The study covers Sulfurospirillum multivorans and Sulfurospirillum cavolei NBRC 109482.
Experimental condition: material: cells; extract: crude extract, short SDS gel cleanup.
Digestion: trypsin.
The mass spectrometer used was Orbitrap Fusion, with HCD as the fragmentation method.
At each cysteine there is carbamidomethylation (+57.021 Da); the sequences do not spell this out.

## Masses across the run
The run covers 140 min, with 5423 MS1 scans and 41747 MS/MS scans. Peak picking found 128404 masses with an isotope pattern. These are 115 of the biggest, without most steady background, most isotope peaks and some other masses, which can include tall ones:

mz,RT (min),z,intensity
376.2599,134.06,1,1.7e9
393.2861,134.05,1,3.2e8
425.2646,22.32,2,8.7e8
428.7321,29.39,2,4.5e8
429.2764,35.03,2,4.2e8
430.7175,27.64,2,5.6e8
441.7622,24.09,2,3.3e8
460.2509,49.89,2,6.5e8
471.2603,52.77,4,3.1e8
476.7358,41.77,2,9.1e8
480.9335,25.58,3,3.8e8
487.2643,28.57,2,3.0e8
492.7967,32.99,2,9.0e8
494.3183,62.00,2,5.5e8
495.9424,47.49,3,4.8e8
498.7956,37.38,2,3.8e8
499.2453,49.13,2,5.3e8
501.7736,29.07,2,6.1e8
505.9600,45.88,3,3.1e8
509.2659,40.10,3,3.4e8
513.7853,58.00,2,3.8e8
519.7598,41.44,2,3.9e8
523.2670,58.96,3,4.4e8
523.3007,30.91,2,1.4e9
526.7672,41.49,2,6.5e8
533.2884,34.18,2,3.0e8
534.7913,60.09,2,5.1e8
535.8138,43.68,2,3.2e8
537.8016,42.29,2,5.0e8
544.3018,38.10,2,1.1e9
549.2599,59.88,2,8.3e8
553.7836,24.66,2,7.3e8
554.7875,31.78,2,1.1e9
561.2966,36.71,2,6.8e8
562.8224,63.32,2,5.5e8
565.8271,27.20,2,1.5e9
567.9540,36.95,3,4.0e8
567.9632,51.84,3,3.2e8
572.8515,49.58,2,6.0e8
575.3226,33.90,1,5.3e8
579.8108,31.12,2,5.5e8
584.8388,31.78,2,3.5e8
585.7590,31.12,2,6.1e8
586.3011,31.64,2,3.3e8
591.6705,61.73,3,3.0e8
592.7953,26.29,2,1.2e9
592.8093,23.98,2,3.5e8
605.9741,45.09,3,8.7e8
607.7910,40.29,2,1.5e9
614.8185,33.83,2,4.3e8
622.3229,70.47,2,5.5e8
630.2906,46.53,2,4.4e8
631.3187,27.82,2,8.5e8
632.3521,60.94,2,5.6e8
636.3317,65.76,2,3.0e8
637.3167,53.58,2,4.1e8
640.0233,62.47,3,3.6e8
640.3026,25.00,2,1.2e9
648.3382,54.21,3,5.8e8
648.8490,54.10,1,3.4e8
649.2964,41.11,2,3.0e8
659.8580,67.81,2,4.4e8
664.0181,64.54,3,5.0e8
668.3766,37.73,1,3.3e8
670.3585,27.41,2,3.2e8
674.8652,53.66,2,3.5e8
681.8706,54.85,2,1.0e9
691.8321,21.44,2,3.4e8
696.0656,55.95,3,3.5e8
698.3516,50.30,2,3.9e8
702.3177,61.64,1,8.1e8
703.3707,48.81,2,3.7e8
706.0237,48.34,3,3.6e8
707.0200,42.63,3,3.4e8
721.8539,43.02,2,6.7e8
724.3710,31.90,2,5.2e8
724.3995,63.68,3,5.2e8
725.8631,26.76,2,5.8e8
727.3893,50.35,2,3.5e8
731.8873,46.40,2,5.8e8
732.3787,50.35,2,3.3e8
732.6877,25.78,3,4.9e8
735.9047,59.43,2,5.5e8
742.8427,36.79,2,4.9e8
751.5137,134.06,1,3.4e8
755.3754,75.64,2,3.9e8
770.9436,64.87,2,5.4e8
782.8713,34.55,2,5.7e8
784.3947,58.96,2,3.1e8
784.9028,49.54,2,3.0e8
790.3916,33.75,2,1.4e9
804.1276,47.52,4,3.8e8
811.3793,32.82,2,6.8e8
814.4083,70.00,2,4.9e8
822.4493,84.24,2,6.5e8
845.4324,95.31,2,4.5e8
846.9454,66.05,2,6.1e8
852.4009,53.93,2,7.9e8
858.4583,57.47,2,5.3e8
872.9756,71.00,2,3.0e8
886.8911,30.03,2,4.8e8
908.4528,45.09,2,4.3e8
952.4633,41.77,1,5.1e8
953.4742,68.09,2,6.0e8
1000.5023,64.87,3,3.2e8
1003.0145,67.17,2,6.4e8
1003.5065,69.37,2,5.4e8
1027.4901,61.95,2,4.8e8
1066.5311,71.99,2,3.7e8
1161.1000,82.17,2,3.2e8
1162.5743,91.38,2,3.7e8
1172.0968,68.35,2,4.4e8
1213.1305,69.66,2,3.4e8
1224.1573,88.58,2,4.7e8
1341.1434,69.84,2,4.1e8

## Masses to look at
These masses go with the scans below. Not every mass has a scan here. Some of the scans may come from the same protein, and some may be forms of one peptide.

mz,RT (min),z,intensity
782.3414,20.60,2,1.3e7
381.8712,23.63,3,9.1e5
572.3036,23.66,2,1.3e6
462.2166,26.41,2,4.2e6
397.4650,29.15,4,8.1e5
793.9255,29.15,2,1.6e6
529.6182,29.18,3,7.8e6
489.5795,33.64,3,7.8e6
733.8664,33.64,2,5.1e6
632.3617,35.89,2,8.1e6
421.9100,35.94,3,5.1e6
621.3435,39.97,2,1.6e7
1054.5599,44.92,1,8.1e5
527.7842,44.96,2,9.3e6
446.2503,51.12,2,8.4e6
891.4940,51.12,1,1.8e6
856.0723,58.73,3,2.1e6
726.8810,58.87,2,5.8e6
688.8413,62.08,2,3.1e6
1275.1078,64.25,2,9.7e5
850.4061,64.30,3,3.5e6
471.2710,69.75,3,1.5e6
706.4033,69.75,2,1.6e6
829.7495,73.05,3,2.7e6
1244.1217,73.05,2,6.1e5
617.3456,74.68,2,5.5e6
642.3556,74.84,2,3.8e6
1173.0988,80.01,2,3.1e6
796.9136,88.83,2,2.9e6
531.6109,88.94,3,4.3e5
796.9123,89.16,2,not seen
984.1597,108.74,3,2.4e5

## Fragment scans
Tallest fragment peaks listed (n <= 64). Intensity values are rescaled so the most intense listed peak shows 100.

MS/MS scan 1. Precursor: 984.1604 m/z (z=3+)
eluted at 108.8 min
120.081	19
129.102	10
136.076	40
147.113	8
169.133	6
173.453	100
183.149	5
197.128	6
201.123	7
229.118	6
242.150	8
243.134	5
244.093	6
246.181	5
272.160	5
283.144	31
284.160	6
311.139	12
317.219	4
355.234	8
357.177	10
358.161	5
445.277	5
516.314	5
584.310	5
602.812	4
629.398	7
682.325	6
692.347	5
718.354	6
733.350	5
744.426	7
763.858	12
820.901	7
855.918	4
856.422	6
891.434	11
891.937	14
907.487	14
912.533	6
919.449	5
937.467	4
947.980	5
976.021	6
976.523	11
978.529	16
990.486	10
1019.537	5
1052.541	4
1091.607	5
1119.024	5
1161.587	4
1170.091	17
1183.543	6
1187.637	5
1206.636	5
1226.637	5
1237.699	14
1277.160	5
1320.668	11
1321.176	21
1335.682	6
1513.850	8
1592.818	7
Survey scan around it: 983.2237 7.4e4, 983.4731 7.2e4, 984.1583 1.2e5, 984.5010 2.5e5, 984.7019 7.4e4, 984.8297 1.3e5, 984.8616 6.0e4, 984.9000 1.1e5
Putative peptide: YFSTLFEDNLKGSLEDLAYDIAQAVK
Estimated confidence: near certain, 99%
Source protein: Glutamate synthase [NADPH] large chain (gltB, A0AA86DZ09)
Marked peaks:
imm(Y) 136.076
a2 283.144
y24++ isotope 1321.176
imm(F) 120.081
y21++ 1170.091
y9 978.529
y8 907.487
b2 311.139
y24++ 1320.668
y1-H2O 129.102
y1 147.113
y15 1592.818
y6 629.398
y7 744.426
y12 1335.682
y23++ 1277.160
y10 1091.607
y22++ 1226.637
y4 445.277
y5 516.314
y11 1206.636
y2 246.181
int LED 358.161
y3 317.219
y21-NH3++ 1161.587
Probably mixed in: GLTLSLEYEDAKQEPDGLASVNSDELR (3+), giving b3 272.160, y6 733.350, y8 919.449, y9 990.486

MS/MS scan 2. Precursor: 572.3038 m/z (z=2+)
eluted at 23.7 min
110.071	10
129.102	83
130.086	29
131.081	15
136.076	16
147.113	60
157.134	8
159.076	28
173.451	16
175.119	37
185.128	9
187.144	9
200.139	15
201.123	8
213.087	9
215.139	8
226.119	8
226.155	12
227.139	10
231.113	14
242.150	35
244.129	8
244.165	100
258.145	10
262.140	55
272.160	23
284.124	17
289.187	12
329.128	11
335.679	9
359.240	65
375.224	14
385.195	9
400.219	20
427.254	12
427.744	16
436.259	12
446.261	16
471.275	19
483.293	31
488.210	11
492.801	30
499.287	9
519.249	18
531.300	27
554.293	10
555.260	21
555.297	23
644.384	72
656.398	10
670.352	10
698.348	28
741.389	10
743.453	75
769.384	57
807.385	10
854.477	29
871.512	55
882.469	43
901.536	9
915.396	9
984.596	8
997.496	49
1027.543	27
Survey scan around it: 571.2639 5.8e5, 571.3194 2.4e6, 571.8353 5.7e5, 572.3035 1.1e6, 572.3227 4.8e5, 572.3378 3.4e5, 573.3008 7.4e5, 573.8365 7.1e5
Putative peptide: SDREPIALDK
Estimated confidence: near certain, 99%
Source protein: Glutamate synthase [NADPH] large chain (gltB, A0AA86DZ09)
Marked peaks:
y1-H2O 129.102
y1 147.113
b7 769.384
y2 262.140
b9 997.496
b8 882.469
y1-NH3 130.086
a8 854.477
b6 698.348
y8++ 471.275
y4 446.261
y3 375.224
b4 488.210
a7 741.389
y6 656.398
a6 670.352
b7++ 385.195
y2-H2O 244.129
Probably mixed in: SALQVINNRK (2+), giving b2 159.076, b3 272.160, b4 400.219, b5 499.287, y4 531.300, y5 644.384, y6 743.453, y7 871.512, y8 984.596

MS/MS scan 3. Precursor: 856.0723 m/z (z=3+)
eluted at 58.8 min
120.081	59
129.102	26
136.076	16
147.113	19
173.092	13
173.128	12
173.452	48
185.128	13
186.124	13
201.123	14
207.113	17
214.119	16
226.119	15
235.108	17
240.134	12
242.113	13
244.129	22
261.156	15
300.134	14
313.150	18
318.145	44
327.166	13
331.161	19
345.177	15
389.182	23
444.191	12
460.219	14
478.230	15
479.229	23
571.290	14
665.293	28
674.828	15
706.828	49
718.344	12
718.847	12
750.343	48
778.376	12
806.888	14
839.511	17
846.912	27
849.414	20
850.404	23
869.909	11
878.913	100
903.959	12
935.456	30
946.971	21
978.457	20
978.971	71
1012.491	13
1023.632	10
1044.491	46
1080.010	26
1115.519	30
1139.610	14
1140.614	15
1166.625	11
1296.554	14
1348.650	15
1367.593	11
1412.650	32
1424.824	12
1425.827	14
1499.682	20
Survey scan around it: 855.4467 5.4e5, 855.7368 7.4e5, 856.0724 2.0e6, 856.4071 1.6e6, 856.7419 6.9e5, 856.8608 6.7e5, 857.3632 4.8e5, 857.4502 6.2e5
Putative peptide: FSTAAMSLGSISPEAHEALGEAM[Oxidation]NK via the M+1 peak
Estimated confidence: near certain, 99%
Source protein: Glutamate synthase [NADPH] large chain (gltB, A0AA86DZ09)
Marked peaks:
y17++ 878.913
y19++ 978.971
imm(F) 120.081
y13++ 706.828
y14++ 750.343
y20++ 1044.491
b3-H2O 318.145
y13 1412.650
y18++ 935.456
y10 1115.519
y6 665.293
y17-CH4SO++ 846.912
y21++ 1080.010
y1-H2O 129.102
y4 479.229
b4-H2O 389.182
y16++ 850.404
y2-NH3 244.129
y19-CH4SO++ 946.971
y14 1499.682
y8 849.414
y9 978.457
int STAA 331.161
y1 147.113
b2 235.108
a2 207.113
y13-CH4SO++ 674.828
b5 478.230
int SLGS 345.177
y13-CH4SO 1348.650
y2 261.156
b5-H2O 460.219
int SL 201.123
y15++ 806.888
int AL 185.128
int TA 173.092
y20-CH4SO++ 1012.491
y7 778.376
y14-CH4SO++ isotope 718.847
y14-CH4SO++ 718.344
int SL-CO 173.128
y17-H2O++ 869.909

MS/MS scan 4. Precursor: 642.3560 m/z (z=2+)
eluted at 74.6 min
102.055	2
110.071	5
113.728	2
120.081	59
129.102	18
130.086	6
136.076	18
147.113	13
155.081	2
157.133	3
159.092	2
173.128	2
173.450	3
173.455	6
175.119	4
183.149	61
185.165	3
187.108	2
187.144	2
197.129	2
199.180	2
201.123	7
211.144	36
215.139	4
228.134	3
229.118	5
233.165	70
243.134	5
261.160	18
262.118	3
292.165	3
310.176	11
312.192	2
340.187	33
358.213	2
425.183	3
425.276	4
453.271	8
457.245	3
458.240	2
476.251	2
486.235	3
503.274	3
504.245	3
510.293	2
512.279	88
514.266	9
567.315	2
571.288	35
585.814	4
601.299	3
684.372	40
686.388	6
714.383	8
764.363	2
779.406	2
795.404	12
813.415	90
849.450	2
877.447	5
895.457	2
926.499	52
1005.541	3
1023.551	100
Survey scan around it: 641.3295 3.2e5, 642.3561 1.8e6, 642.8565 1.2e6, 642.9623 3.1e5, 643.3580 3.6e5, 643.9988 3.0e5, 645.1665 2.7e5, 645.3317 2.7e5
Putative peptide: LFPLEIGGFYK
Estimated confidence: near certain, 99%
Source protein: Glutamate synthase [NADPH] large chain (gltB, A0AA86DZ09)
Marked peaks:
y9 1023.551
y7 813.415
y9++ 512.279
a2 233.165
int PL-CO 183.149
imm(F) 120.081
y8 926.499
y6 684.372
int PL 211.144
y5 571.288
int PLE 340.187
imm(Y) 136.076
y1-H2O 129.102
b2 261.160
y1 147.113
y7-H2O 795.404
y2 310.176
y4 514.266
int PLEI 453.271
y1-NH3 130.086
int LE 243.134
y10++ 585.814
int LE-CO 215.139
y3 457.245
y9-H2O++ 503.274
int GGFY 425.183
y9-H2O 1005.541
y2-H2O 292.165
int IGG 228.134
int GGF 262.118
int PLEIGG 567.315
imm(E) 102.055
b3 358.213
int PLEIG 510.293

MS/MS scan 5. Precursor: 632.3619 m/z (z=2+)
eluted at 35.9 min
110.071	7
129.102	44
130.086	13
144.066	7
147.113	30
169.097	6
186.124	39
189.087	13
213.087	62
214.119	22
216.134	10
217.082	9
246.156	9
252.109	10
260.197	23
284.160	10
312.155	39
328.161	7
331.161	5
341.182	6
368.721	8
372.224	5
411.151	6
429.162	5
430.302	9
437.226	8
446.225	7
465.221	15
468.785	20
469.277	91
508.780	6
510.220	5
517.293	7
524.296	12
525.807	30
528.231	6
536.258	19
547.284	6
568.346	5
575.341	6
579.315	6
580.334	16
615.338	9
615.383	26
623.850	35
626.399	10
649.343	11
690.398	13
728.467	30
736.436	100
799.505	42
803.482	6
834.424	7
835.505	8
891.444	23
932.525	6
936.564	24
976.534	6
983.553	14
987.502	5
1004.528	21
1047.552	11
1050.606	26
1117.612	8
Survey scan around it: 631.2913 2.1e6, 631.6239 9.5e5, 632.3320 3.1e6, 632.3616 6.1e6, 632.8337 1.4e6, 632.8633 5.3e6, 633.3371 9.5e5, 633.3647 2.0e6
Putative peptide: NVNHAIGQGLLK
Estimated confidence: toss-up, 50%
Also possible: NVNHALGQGLLK - toss-up, 50%
Source protein: Glutamate synthase [NADPH] large chain (gltB, A0AA86DZ09)
Marked peaks (first sequence):
y1-H2O 129.102
y8 799.505
a2 186.124
parent-NH3++ 623.850
y7 728.467
y10++ 525.807
y1 147.113
y10 1050.606
y6 615.383
y9 936.564
y2 260.197
b9 891.444
b2 214.119
b10 1004.528
y9++ 468.785
b5 536.258
b4 465.221
y1-NH3 130.086
b6 649.343
int NH 252.109
y4 430.302
a4 437.226
b11 1117.612
imm(H) 110.071
y10-NH3++ 517.293
b9++ 446.225
b3 328.161
b8 834.424
y11++ 575.341
a10 976.534
b10-NH3 987.502
Probably mixed in: DTPDVPAVPPQK (2+), giving b2 217.082, y3 372.224, b4 429.162, y4 469.277, b5 528.231, y5 568.346, y7 736.436, y8 835.505

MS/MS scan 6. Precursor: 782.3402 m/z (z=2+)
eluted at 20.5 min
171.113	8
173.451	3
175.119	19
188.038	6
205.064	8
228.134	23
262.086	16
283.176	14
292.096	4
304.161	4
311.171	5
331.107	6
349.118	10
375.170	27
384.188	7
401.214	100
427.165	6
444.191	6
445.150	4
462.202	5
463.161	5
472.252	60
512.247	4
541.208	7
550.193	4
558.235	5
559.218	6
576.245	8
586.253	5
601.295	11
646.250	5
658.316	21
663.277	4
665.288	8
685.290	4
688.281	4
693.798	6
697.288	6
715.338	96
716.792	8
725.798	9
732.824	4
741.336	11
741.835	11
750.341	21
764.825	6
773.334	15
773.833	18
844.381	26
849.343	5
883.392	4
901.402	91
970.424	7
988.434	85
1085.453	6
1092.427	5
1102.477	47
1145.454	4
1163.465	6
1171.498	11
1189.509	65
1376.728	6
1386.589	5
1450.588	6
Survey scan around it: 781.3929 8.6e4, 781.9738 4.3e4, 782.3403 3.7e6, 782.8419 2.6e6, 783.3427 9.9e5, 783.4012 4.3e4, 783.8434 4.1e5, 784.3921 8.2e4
Putative peptide: IGGM[Oxidation]SNSGEGGEAPER
Estimated confidence: near certain, 99%
Source protein: Glutamate synthase [NADPH] large chain (gltB, A0AA86DZ09)
Marked peaks:
y3 401.214
y7 715.338
y9 901.402
y10 988.434
y12 1189.509
y4 472.252
y11 1102.477
b4 375.170
y8 844.381
b3 228.134
y6 658.316
parent-CH4SO++ 750.341
y1 175.119
parent-NH3++ 773.833
int GGM[Oxidation] 262.086
parent-H2O++ 773.334
y12-H2O 1171.498
y5 601.295
int M[Oxidation]SN 349.118
y15++ 725.798
b6 576.245
int GM[Oxidation] 205.064
y15-H2O++ 716.792
y14-CH4SO++ 665.288
b2 171.113
y10-H2O 970.424
y3-NH3 384.188
y14++ 697.288
y15 1450.588
b13 1163.465
y11-NH3 1085.453
b6-NH3 559.218
int M[Oxidation]SN-H2O 331.107
b5-H2O 444.191
y15-CH4SO++ 693.798
y15-CH4SO 1386.589
b7-NH3 646.250
b9 849.343
b5 462.202
y12-H2O++ 586.253
b6-H2O 558.235
b4-CH4SO 311.171
b12 1092.427
y2 304.161
y14-H2O++ 688.281
y9-H2O 883.392
int GM[Oxidation]S 292.096
b13-H2O 1145.454
b6-CH4SO 512.247
b7 663.277

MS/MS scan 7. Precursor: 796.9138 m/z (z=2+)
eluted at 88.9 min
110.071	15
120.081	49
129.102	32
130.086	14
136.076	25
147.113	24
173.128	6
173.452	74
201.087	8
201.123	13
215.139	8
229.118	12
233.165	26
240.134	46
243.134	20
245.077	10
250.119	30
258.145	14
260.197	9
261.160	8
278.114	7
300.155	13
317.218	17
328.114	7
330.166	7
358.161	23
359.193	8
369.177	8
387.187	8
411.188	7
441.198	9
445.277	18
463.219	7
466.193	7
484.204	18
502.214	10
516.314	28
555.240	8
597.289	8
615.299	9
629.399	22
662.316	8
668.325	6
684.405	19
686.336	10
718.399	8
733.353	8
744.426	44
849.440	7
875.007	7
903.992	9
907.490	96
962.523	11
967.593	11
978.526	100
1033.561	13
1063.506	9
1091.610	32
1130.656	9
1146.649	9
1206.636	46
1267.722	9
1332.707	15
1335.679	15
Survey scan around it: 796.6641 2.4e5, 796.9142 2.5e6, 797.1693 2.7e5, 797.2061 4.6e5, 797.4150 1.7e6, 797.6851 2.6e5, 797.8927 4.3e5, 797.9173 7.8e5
Against scan 1, the neutral mass is about 1357.65 Da lighter. The peaks in common include that scan's y5, y6, y7, y8, y9, y10, y11 and y12.
Putative peptide: GSLEDLAYDIAQAVK
Estimated confidence: near certain, 99%
Source protein: Glutamate synthase [NADPH] large chain (gltB, A0AA86DZ09)
Marked peaks:
y9 978.526
y8 907.490
b3-H2O 240.134
y11 1206.636
y7 744.426
y10 1091.610
y1-H2O 129.102
y5 516.314
imm(Y) 136.076
y1 147.113
int LED 358.161
y6 629.399
int LE 243.134
b5-H2O 484.204
y4 445.277
y3 317.218
y12 1335.679
b3 258.145
y1-NH3 130.086
int DLA 300.155
int SL 201.123
int DL 229.118
b5 502.214
int ED 245.077
b7 686.336
b6 615.299
b4 387.187
b4-H2O 369.177
b6-H2O 597.289
a4 359.193
int LE-CO 215.139
int DLAY 463.219
int SLE 330.166
b7-H2O 668.325
int SL-CO 173.128

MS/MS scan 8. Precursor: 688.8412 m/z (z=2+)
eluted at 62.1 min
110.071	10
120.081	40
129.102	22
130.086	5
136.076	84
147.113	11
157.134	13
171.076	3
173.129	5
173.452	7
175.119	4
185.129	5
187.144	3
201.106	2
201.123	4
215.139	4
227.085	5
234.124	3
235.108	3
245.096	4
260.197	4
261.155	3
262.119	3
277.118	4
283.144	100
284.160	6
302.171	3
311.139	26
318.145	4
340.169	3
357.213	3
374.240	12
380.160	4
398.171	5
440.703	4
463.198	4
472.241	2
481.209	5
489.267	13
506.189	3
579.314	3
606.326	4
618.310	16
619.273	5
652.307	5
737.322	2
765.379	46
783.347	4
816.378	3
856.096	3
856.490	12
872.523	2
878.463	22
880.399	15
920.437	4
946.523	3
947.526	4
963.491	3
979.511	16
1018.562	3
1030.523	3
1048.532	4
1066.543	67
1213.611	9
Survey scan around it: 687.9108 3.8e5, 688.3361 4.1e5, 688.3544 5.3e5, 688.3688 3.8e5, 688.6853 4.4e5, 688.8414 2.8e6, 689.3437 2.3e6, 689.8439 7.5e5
Putative peptide: YFSTLFEDNLK
Estimated confidence: near certain, 99%
Source protein: Glutamate synthase [NADPH] large chain (gltB, A0AA86DZ09)
Marked peaks:
a2 283.144
imm(Y) 136.076
y9 1066.543
y6 765.379
imm(F) 120.081
b2 311.139
y1-H2O 129.102
y7 878.463
y8 979.511
y5 618.310
y4 489.267
y3 374.240
y1 147.113
y10 1213.611
int STL-H2O 284.160
b3 398.171
y1-NH3 130.086
b4-H2O 481.209
y9-H2O 1048.532
int TL 215.139
b3-H2O 380.160
int FE 277.118
y2 260.197
int FS 235.108
int TL-CO 187.144
int STL 302.171
int FEDN 506.189
y3-NH3 357.213
y4-NH3 472.241

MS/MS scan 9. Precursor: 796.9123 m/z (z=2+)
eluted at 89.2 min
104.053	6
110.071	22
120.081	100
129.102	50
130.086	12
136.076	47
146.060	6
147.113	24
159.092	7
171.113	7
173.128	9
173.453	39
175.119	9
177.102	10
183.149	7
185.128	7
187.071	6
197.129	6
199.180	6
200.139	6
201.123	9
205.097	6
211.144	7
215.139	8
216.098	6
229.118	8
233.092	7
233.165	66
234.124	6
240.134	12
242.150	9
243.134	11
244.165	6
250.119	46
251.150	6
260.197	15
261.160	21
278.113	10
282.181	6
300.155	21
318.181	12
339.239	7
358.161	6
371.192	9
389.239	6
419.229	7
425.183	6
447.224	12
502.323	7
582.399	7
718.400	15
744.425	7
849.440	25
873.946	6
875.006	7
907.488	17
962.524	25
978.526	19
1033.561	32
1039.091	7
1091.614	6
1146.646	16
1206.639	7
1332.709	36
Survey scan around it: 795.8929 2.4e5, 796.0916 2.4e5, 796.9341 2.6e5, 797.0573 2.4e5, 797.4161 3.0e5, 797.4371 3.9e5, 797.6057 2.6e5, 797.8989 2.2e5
Same precursor as scan 7 and at about the same time. The peaks in common include that scan's y1, y7, y8, y9, y10 and y11.
Putative peptide: GSLEDLAYDIAQAVK
Estimated confidence: very likely, 90%
Source protein: Glutamate synthase [NADPH] large chain (gltB, A0AA86DZ09)
Marked peaks:
y1-H2O 129.102
imm(Y) 136.076
y1 147.113
y9 978.526
y8 907.488
y1-NH3 130.086
b3-H2O 240.134
y11 1206.639
y7 744.425
y10 1091.614

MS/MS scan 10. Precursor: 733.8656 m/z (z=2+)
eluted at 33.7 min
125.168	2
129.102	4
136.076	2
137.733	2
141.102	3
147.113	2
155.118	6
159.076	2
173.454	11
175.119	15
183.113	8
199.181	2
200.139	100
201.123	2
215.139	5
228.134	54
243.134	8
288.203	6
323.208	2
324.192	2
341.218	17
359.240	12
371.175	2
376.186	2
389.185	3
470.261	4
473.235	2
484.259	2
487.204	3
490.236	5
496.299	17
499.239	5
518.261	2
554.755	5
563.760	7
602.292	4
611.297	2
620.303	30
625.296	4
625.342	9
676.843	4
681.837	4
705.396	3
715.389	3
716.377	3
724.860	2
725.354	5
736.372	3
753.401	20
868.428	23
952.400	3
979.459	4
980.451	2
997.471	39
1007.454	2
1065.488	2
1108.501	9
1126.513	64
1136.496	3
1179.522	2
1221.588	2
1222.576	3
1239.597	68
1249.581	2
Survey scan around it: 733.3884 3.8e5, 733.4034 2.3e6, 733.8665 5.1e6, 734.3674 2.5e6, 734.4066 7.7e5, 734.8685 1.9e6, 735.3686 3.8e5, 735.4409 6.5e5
Putative peptide: NILEEDQEHAIR
Estimated confidence: near certain, 99%
Source protein: Glutamate synthase [NADPH] large chain (gltB, A0AA86DZ09)
Marked peaks:
a2 200.139
y10 1239.597
y9 1126.513
b2 228.134
y8 997.471
y10++ 620.303
y7 868.428
y6 753.401
b3 341.218
y4 496.299
y1 175.119
y3 359.240
b9 1108.501
y5 625.342
int LE 243.134
y9++ 563.760
y2 288.203
int LE-CO 215.139
parent-NH3++ 725.354
b9++ 554.755
y8-H2O++ 490.236
y8++ 499.239
y11++ 676.843
y8-H2O 979.459
b4 470.261
y6-NH3 736.372
y10-NH3 1222.576
int LEED 487.204
y10-H2O++ 611.297
b3-NH3 324.192
b3-H2O 323.208
y10-H2O 1221.588
parent-H2O++ 724.860
b10 1179.522
y8-NH3 980.451

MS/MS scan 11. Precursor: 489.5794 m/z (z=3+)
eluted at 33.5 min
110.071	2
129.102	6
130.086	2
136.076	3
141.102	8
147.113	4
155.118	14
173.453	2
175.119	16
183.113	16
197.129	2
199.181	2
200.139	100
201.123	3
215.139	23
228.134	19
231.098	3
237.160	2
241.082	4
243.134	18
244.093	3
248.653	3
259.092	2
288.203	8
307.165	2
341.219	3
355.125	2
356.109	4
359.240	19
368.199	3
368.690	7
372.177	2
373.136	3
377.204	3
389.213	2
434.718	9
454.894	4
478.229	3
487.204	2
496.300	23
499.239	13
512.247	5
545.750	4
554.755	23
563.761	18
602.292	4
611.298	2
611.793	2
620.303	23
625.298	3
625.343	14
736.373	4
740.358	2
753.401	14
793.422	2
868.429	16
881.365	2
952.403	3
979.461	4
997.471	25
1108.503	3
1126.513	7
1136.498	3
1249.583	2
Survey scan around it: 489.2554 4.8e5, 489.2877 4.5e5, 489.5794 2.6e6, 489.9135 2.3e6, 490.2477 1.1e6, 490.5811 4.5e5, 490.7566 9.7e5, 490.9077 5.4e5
The same neutral mass as scan 10, at another charge and at about the same time. Recurring here: that scan's y5, y6, y7, y8, y8++, y9, y9++ and y10++.
Putative peptide: NILEEDQEHAIR
Estimated confidence: near certain, 99%
Source protein: Glutamate synthase [NADPH] large chain (gltB, A0AA86DZ09)
Marked peaks:
a2 200.139
y8 997.471
int LE-CO 215.139
y4 496.300
b9++ 554.755
y10++ 620.303
y3 359.240
b2 228.134
int LE 243.134
y9++ 563.761
y7 868.429
y1 175.119
y5 625.343
y6 753.401
y8++ 499.239
y7++ 434.718
y2 288.203
y9 1126.513
y6-NH3++ 368.690
b9-H2O++ 545.750
int EE-H2O 241.082
y6-NH3 736.373
y8-H2O 979.461
y6-H2O++ 368.199
int EDQ 373.136
int EE-CO 231.098
y4++ 248.653
b3 341.219
y6++ 377.204
int DQ 244.093
int EE 259.092
y10-NH3++ 611.793
int LEE 372.177
y10-H2O++ 611.298
int LEED 487.204
int EDQ-H2O 355.125
imm(H) 110.071

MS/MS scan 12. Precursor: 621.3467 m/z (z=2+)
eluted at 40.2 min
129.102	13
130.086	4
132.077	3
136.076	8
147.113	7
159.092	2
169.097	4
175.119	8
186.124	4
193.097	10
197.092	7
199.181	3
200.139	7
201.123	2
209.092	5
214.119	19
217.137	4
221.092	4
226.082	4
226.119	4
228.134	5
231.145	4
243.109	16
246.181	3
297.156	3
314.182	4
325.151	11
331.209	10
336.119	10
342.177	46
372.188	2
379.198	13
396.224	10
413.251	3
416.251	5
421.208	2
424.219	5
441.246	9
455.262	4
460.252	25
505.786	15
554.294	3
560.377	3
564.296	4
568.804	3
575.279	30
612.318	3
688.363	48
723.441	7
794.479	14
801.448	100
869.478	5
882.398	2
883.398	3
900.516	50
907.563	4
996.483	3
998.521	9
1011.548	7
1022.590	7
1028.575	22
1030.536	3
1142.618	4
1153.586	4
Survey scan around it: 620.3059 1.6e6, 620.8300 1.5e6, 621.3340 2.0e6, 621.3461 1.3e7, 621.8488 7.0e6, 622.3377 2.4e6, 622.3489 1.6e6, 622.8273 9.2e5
Putative peptide: VNQVLLDEGVR
Estimated confidence: near certain, 99%
Source protein: Glutamate synthase [NADPH] large chain (gltB, A0AA86DZ09)
Marked peaks:
y7 801.448
y8 900.516
y6 688.363
b3 342.177
y5 575.279
y4 460.252
y9 1028.575
b2 214.119
int NQ 243.109
y9-H2O++ 505.786
b3-NH3 325.151
y3 331.209
b4 441.246
y1 175.119
y9-NH3 1011.548
b2-NH3 197.092
int QV-CO 200.139
b4-NH3 424.219
int QV 228.134
int NQVL 455.262
y10 1142.618
a2 186.124
a3 314.182
a4 413.251

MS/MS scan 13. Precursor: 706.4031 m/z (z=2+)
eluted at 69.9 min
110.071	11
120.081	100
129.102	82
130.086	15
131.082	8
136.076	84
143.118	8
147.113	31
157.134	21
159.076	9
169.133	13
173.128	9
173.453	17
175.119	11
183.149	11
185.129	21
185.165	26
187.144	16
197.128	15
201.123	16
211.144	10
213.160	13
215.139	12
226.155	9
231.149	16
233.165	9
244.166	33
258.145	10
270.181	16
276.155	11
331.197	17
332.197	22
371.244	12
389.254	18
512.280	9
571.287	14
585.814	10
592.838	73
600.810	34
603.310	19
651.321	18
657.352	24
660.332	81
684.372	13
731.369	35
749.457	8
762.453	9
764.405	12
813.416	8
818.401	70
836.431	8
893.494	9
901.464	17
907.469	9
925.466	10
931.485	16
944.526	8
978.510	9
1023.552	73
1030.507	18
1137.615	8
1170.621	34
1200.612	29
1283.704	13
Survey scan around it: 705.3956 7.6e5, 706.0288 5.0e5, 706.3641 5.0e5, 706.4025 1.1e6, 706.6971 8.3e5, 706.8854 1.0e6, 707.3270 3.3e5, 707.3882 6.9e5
Relative to scan 4, the neutral mass is about 128.09 Da heavier. The peaks in common include scan 4's y1, y5, y6, y7, y9, y9++ and y10++. Shifted by that mass: that scan's b2 to 389.254 (b3 here).
Putative peptide: KLFPLEIGGFYK
Estimated confidence: near certain, 99%
Source protein: Glutamate synthase [NADPH] large chain (gltB, A0AA86DZ09)
Marked peaks:
imm(F) 120.081
imm(Y) 136.076
y1-H2O 129.102
y9 1023.552
y10 1170.621
y1 147.113
b3 389.254
y1-NH3 130.086
y5 571.287
y11 1283.704
y6 684.372
b3-H2O 371.244
y10++ 585.814
y9++ 512.280
y7 813.416
Probably mixed in: VLGLEHIMMIEK (2+), giving b2 213.160, b3 270.181, y2 276.155, y5 651.321, b7 762.453, y6 764.405, b8 893.494, y7 901.464, y8 1030.507, b10 1137.615, y10 1200.612

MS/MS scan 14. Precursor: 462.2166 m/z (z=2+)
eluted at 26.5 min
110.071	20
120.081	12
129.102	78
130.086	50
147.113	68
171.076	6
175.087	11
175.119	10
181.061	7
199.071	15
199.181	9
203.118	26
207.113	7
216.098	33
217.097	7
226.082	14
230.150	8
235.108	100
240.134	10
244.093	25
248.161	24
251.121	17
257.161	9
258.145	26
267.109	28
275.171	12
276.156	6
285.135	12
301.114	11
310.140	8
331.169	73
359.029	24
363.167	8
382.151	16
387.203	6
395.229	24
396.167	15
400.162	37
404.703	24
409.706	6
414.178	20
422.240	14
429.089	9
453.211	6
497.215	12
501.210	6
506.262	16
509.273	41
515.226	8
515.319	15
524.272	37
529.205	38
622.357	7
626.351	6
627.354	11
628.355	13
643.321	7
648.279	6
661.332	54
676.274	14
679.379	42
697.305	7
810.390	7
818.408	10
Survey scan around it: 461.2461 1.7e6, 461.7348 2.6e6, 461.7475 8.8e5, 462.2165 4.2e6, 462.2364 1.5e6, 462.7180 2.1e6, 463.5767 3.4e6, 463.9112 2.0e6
Putative peptide: DFHEFTK
Estimated confidence: near certain, 99%
Source protein: Glutamate synthase [NADPH] large chain (gltB, A0AA86DZ09)
Marked peaks:
a2 235.108
y1-H2O 129.102
y5++ 331.169
y1 147.113
y5 661.332
y1-NH3 130.086
b4 529.205
b3 400.162
y4 524.272
int HE 267.109
y6++ 404.703
y3 395.229
y2 248.161
imm(H) 110.071
int FHE 414.178
b3-H2O 382.151
y4-H2O 506.262
int FHE-H2O 396.167
b5 676.274
int FH 285.135
imm(F) 120.081
y2-H2O 230.150
int HEFT 515.226
y5-H2O 643.321
parent-H2O++ 453.211
a5 648.279
a4 501.210

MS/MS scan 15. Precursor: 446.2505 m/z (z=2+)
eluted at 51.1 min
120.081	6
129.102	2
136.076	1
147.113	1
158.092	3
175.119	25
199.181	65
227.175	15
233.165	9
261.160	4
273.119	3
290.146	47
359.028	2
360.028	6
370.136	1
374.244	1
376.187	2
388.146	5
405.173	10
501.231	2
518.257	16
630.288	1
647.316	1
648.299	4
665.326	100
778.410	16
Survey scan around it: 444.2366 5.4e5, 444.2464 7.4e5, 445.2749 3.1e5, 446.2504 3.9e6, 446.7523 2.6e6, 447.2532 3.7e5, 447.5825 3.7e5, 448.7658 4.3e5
Putative peptide: IIFLDDR
Estimated confidence: near certain, 99%
Source protein: Glutamate synthase [NADPH] large chain (gltB, A0AA86DZ09)
Marked peaks:
y5 665.326
a2 199.181
y2 290.146
y1 175.119
y6 778.410
y4 518.257
b2 227.175
y3 405.173
int IF-CO 233.165
imm(F) 120.081
y3-NH3 388.146
int IF 261.160
y5-NH3 648.299
y2-NH3 273.119
y1-NH3 158.092
y4-NH3 501.231
int FLD 376.187
b3 374.244
y5-H2O 647.316

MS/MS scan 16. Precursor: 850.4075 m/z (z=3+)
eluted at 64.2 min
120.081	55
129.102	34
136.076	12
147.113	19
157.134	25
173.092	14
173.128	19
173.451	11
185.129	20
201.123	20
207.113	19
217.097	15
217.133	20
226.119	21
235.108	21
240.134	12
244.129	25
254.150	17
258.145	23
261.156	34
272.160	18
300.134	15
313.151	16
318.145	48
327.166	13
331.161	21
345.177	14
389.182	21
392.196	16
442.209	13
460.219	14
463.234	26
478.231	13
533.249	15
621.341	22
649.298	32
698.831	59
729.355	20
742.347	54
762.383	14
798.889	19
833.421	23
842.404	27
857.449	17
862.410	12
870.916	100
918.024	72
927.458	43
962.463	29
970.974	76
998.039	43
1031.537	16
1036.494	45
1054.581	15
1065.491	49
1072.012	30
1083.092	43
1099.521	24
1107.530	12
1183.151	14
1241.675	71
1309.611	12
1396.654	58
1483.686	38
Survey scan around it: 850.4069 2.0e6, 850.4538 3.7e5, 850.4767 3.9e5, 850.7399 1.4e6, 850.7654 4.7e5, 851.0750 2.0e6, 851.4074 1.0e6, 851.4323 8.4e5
Putative peptide: FSTAAMSLGSISPEAHEALGEAMNK
Estimated confidence: near certain, 99%
Source protein: Glutamate synthase [NADPH] large chain (gltB, A0AA86DZ09)
Marked peaks:
y17++ 870.916
y19++ 970.974
y13++ 698.831
y13 1396.654
imm(F) 120.081
y14++ 742.347
b3-H2O 318.145
y20++ 1036.494
y18++ 927.458
y14 1483.686
y2 261.156
y1-H2O 129.102
y6 649.298
y21++ 1072.012
y9 962.463
y16++ 842.404
y4 463.234
y2-NH3 244.129
int AL-CO 157.134
y10 1099.521
int SLG 258.145
y8 833.421
int STAA 331.161
b2 235.108
b4-H2O 389.182
int AL 185.129
int SL 201.123
a2 207.113
y1 147.113
int SL-CO 173.128
y15++ 798.889
y3 392.196
b2-H2O 217.097
y7 762.383
int SLGS 345.177
int TA 173.092
b5-H2O 460.219
b5 478.231
y17-NH3++ 862.410
y22++ 1107.530
int SLG-H2O 240.134

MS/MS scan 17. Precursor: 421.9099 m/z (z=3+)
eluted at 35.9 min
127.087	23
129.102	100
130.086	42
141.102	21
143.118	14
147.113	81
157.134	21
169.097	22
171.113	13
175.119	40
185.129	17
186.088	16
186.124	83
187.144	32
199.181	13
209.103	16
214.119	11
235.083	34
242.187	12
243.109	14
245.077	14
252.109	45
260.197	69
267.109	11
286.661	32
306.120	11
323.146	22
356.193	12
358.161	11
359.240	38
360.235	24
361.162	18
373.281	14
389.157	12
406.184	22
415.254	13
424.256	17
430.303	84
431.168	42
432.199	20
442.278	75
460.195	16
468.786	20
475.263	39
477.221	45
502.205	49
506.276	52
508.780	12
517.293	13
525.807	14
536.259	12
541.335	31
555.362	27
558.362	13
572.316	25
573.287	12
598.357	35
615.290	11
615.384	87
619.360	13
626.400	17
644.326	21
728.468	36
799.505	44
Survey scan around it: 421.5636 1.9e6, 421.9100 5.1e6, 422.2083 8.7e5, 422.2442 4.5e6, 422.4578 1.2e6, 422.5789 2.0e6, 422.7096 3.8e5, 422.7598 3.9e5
Putative peptide: NVNHAIGQGLLK
Estimated confidence: toss-up, 50%
Also possible: NVNHALGQGLLK - toss-up, 50%
Source protein: Glutamate synthase [NADPH] large chain (gltB, A0AA86DZ09)
Marked peaks (first sequence):
y1-H2O 129.102
y6 615.384
y4 430.303
a2 186.124
y1 147.113
y2 260.197
y8 799.505
y1-NH3 130.086
y7 728.468
y6-NH3 598.357
y3++ 187.144
y5-NH3 541.335
int NHA 323.146
y9++ 468.786
int GQG 243.109
y10++ 525.807
y3 373.281
y10-NH3++ 517.293
y5 558.362
y2-H2O 242.187
int IGQG 356.193
b5 536.259
b2 214.119

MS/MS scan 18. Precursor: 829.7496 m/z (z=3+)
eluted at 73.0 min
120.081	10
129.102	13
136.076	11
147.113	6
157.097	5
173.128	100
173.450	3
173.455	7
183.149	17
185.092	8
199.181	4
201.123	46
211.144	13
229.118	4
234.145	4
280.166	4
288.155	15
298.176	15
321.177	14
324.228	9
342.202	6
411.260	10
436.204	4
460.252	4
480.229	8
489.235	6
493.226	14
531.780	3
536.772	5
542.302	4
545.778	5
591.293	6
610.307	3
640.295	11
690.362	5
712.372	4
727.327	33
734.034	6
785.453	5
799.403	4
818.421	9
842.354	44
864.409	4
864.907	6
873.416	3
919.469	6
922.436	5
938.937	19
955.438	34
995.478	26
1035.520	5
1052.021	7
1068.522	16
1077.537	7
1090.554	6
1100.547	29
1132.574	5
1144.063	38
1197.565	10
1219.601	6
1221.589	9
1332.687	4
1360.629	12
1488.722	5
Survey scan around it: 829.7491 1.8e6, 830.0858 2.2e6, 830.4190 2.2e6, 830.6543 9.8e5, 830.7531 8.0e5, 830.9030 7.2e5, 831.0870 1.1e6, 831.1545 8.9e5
Putative peptide: SISPILMQEKYEILDSFGDSSK
Estimated confidence: near certain, 99%
Source protein: Glutamate synthase [NADPH] large chain (gltB, A0AA86DZ09)
Marked peaks:
a2 173.128
b2 201.123
y8 842.354
y20++ 1144.063
y9 955.438
y7 727.327
y19++ 1100.547
y17++ 995.478
y16++ 938.937
int PI-CO 183.149
y10 1068.522
b3 288.155
int ISP 298.176
y5 493.226
y3 321.177
int PI 211.144
y1-H2O 129.102
y12 1360.629
imm(Y) 136.076
y6 640.295
int ISPI 411.260
y11 1197.565
imm(F) 120.081
int PIL 324.228
int SP 185.092
y18++ 1052.021
y15-NH3++ 864.907
y1 147.113
y19+++ 734.034
int ILD 342.202
int SP-CO 157.097
y13 1488.722
y2 234.145
y4 436.204
int LD 229.118
y15-H2O++ 864.409
int PILMQE 712.372
int ISP-H2O 280.166
y15++ 873.416

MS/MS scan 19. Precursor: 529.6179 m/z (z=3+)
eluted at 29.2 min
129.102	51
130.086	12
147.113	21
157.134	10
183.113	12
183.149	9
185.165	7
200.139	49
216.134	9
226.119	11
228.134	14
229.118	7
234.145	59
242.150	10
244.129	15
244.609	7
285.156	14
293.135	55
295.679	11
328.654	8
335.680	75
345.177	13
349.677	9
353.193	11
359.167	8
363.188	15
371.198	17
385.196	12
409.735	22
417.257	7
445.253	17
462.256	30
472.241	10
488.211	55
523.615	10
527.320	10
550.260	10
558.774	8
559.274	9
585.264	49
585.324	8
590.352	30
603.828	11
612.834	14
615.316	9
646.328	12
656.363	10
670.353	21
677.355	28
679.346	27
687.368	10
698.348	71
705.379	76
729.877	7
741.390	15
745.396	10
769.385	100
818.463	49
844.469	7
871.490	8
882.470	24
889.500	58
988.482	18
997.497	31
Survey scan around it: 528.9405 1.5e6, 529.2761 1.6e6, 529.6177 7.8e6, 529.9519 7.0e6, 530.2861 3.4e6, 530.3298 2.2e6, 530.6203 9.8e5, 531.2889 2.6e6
Against scan 2, the neutral mass is about 443.24 Da heavier. Recurring here: scan 2's b4, b6, b7, b7++, b8, b9 and y1. Moved by the same mass: that scan's y2 to 705.379 (y6 here), y3 to 818.463 (y7 here), y4 to 889.500 (y8 here).
Putative peptide: SDREPIALDKVESK
Estimated confidence: near certain, 99%
Source protein: Glutamate synthase [NADPH] large chain (gltB, A0AA86DZ09)
Marked peaks:
b7 769.385
y6 705.379
b6 698.348
y2 234.145
y8 889.500
b5++ 293.135
b4 488.211
y1-H2O 129.102
b5 585.264
y7 818.463
b9 997.497
y5 590.352
y4 462.256
b12++ 677.355
b8 882.470
y7++ 409.735
a6 670.353
y1 147.113
y8++ 445.253
int DK 244.129
y3 363.188
a7 741.390
b11++ 612.834
y3-H2O 345.177
b7++ 385.196
y1-NH3 130.086
y5++ 295.679
b11-H2O++ 603.828
y6++ 353.193
parent-H2O+++ 523.615
y6-H2O 687.368
int DKVE 472.241
b6++ 349.677
y2-H2O 216.134
b3 359.167
y8-H2O 871.490
b4++ 244.609
int LD 229.118

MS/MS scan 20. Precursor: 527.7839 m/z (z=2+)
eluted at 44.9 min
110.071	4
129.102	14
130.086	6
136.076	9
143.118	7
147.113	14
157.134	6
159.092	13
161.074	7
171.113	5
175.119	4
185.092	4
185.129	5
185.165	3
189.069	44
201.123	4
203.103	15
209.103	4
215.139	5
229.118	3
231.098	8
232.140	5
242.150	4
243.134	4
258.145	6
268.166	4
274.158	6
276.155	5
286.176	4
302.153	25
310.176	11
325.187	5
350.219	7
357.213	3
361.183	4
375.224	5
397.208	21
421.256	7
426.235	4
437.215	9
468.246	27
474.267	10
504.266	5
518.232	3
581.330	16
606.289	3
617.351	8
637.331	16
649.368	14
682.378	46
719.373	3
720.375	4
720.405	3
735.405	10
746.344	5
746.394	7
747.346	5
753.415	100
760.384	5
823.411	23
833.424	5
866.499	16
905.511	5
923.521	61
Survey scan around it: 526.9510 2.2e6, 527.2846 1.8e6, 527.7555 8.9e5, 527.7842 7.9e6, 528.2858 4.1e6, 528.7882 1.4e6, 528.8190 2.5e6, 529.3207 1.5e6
Putative peptide: MGIATIASYK
Estimated confidence: near certain, 99%
Source protein: Glutamate synthase [NADPH] large chain (gltB, A0AA86DZ09)
Marked peaks:
y7 753.415
y9 923.521
y6 682.378
b2 189.069
y4 468.246
b3 302.153
y3 397.208
y5 581.330
y8 866.499
y1-H2O 129.102
y1 147.113
y2 310.176
y7-H2O 735.405
imm(Y) 136.076
a2 161.074
int GI-CO 143.118
int IA-CO 157.134
a3 274.158
y1-NH3 130.086
int IA 185.129
y9-H2O 905.511
int TI 215.139
int GI 171.113
int IAT 286.176
int IAT-H2O 268.166
int GIA 242.150
int ATIA 357.213
Probably mixed in: IVHAIDPSELEVEK (3+), giving y2 276.155, b3 350.219, y3 375.224, b4 421.256, y4 504.266, y5 617.351, b6 649.368, y6 746.394, y7 833.424

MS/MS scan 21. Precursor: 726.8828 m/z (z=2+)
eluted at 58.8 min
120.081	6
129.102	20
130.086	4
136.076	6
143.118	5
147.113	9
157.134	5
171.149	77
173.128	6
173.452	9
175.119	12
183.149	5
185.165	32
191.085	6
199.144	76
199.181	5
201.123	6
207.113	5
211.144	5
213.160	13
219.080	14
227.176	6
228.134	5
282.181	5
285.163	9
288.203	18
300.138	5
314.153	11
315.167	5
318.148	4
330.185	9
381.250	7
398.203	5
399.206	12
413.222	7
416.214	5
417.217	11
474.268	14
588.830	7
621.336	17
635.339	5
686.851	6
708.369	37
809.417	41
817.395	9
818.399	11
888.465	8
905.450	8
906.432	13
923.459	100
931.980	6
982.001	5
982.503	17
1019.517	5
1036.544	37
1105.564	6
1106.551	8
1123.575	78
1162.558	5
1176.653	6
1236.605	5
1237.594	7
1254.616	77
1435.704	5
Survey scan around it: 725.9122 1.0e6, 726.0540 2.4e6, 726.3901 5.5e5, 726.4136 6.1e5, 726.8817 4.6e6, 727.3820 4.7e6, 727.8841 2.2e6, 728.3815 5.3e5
Putative peptide: VVMSLNTSFGEIR
Estimated confidence: near certain, 99%
Source protein: Glutamate synthase [NADPH] large chain (gltB, A0AA86DZ09)
Marked peaks:
y8 923.459
y10 1123.575
a2 171.149
y11 1254.616
b2 199.144
y7 809.417
y6 708.369
y9 1036.544
y2 288.203
y5 621.336
int MS 219.080
y4 474.268
y8-NH3 906.432
b4-H2O 399.206
y1 175.119
b4 417.217
b3 330.185
y10-NH3 1106.551
y8-H2O 905.450
y11-NH3 1237.594
imm(F) 120.081
int SL 201.123
int SL-CO 173.128
int MS-CO 191.085
y10-H2O 1105.564
int LN 228.134
y9-NH3 1019.517
int SLNT 416.214
y11-H2O 1236.605
int SLN 315.167
int VMS-H2O 300.138
int VMS 318.148

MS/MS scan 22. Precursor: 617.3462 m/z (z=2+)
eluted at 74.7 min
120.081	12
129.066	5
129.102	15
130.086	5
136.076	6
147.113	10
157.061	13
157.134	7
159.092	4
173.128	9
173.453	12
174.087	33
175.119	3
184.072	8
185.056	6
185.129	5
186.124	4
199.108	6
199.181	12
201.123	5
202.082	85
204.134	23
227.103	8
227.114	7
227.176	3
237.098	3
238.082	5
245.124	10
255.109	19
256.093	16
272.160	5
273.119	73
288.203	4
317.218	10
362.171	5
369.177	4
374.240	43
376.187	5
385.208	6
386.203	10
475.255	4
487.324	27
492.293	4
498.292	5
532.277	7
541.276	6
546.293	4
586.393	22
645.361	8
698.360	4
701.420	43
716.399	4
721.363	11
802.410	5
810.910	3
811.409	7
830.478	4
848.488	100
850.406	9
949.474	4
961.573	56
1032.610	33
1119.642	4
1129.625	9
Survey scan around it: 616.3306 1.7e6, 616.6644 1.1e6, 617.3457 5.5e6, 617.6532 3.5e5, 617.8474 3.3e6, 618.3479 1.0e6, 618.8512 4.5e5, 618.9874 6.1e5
Putative peptide: NSALFDVLGLGK
Estimated confidence: near certain, 99%
Source protein: Glutamate synthase [NADPH] large chain (gltB, A0AA86DZ09)
Marked peaks:
y8 848.488
b2 202.082
b3 273.119
y9 961.573
y4 374.240
y7 701.420
y10 1032.610
a2 174.087
y5 487.324
y2 204.134
y6 586.393
b3-H2O 255.109
b3-NH3 256.093
y1-H2O 129.102
imm(F) 120.081
y1 147.113
y3 317.218
a3 245.124
b4 386.203
b2-H2O 184.072
int AL-CO 157.134
int DVLG 385.208
b2-NH3 185.056
int FDV 362.171
y1-NH3 130.086
int LFD 376.187
int AL 185.129
int SAL 272.160
y2-H2O 186.124
y11 1119.642
int LFDV 475.255
b4-NH3 369.177
y8-H2O 830.478

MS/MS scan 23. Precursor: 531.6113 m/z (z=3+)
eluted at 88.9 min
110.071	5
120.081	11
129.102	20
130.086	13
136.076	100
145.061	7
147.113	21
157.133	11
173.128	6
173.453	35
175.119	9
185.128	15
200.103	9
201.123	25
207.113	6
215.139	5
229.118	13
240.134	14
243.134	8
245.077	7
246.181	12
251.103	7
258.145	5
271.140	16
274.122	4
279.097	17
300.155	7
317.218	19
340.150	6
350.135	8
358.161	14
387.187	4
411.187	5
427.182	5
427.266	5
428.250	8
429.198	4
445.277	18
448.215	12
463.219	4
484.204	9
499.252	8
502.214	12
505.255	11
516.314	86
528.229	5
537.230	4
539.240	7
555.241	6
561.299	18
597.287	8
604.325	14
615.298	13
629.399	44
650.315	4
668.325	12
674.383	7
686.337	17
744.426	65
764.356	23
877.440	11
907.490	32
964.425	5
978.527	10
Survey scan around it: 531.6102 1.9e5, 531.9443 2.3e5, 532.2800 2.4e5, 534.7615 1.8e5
The same neutral mass as scan 7, at another charge and at about the same time. Shared peaks include scan 7's y1, y3, y4, y5, y6, y7, y8 and y9.
Putative peptide: GSLEDLAYDIAQAVK
Estimated confidence: near certain, 99%
Source protein: Glutamate synthase [NADPH] large chain (gltB, A0AA86DZ09)
Marked peaks:
imm(Y) 136.076
y5 516.314
y7 744.426
y6 629.399
y8 907.490
int SL 201.123
y1 147.113
y1-H2O 129.102
y3 317.218
y4 445.277
int YD 279.097
b7 686.337
int AQA 271.140
int LA 185.128
b3-H2O 240.134
int LED 358.161
b6 615.298
y1-NH3 130.086
int DL 229.118
b5 502.214
b7-H2O 668.325
y2 246.181
int LA-CO 157.133
y9 978.527
b5-H2O 484.204
int AQ 200.103
y4-NH3 428.250
int AYD 350.135
int LE 243.134
b6-H2O 597.287
int DLA 300.155
b2 145.061
int ED 245.077
int YD-CO 251.103
int LED-H2O 340.150
int SL-CO 173.128
b3 258.145
b9 964.425
y4-H2O 427.266
int LE-CO 215.139
b4 387.187
int DLAY 463.219
int EDLA 429.198

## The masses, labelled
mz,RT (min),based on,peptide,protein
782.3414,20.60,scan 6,IGGM[Oxidation]SNSGEGGEAPER,gltB
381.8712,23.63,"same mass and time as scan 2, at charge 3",SDREPIALDK,gltB
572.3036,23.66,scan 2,SDREPIALDK,gltB
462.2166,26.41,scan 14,DFHEFTK,gltB
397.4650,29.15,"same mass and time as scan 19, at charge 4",SDREPIALDKVESK,gltB
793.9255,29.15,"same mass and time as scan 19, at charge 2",SDREPIALDKVESK,gltB
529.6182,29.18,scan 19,SDREPIALDKVESK,gltB
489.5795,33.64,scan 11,NILEEDQEHAIR,gltB
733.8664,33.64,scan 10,NILEEDQEHAIR,gltB
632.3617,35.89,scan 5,NVNHAIGQGLLK (I or L uncertain),gltB
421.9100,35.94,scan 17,NVNHAIGQGLLK (I or L uncertain),gltB
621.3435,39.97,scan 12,VNQVLLDEGVR,gltB
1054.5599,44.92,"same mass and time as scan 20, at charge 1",MGIATIASYK,gltB
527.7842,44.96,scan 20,MGIATIASYK,gltB
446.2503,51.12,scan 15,IIFLDDR,gltB
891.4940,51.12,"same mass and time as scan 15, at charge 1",IIFLDDR,gltB
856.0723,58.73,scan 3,FSTAAMSLGSISPEAHEALGEAM[Oxidation]NK via the M+1 peak,gltB
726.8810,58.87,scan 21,VVMSLNTSFGEIR,gltB
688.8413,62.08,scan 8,YFSTLFEDNLK,gltB
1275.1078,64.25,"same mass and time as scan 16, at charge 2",FSTAAMSLGSISPEAHEALGEAMNK,gltB
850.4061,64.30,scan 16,FSTAAMSLGSISPEAHEALGEAMNK,gltB
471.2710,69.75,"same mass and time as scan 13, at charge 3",KLFPLEIGGFYK,gltB
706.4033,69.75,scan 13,KLFPLEIGGFYK,gltB
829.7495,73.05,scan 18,SISPILMQEKYEILDSFGDSSK,gltB
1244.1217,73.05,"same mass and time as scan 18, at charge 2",SISPILMQEKYEILDSFGDSSK,gltB
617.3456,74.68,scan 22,NSALFDVLGLGK,gltB
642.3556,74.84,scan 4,LFPLEIGGFYK,gltB
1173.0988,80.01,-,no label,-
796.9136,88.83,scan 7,GSLEDLAYDIAQAVK,gltB
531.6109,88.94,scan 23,GSLEDLAYDIAQAVK,gltB
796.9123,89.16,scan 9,GSLEDLAYDIAQAVK,gltB
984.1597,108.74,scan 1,YFSTLFEDNLKGSLEDLAYDIAQAVK,gltB

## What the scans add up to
- Scans 1, 2, 3, 4, 5, 6, 7, 8, 9, 10, 11, 12, 13, 14, 15, 16, 17, 18, 19, 20, 21, 22 and 23: 18 peptides of Glutamate synthase [NADPH] large chain (gltB, A0AA86DZ09). These scans cover residues 519-543, 546-567, 578-603, 609-615, 633-643, 701-712, 717-738, 779-790, 819-825, 843-856 and 863-903 of its 1474 residues.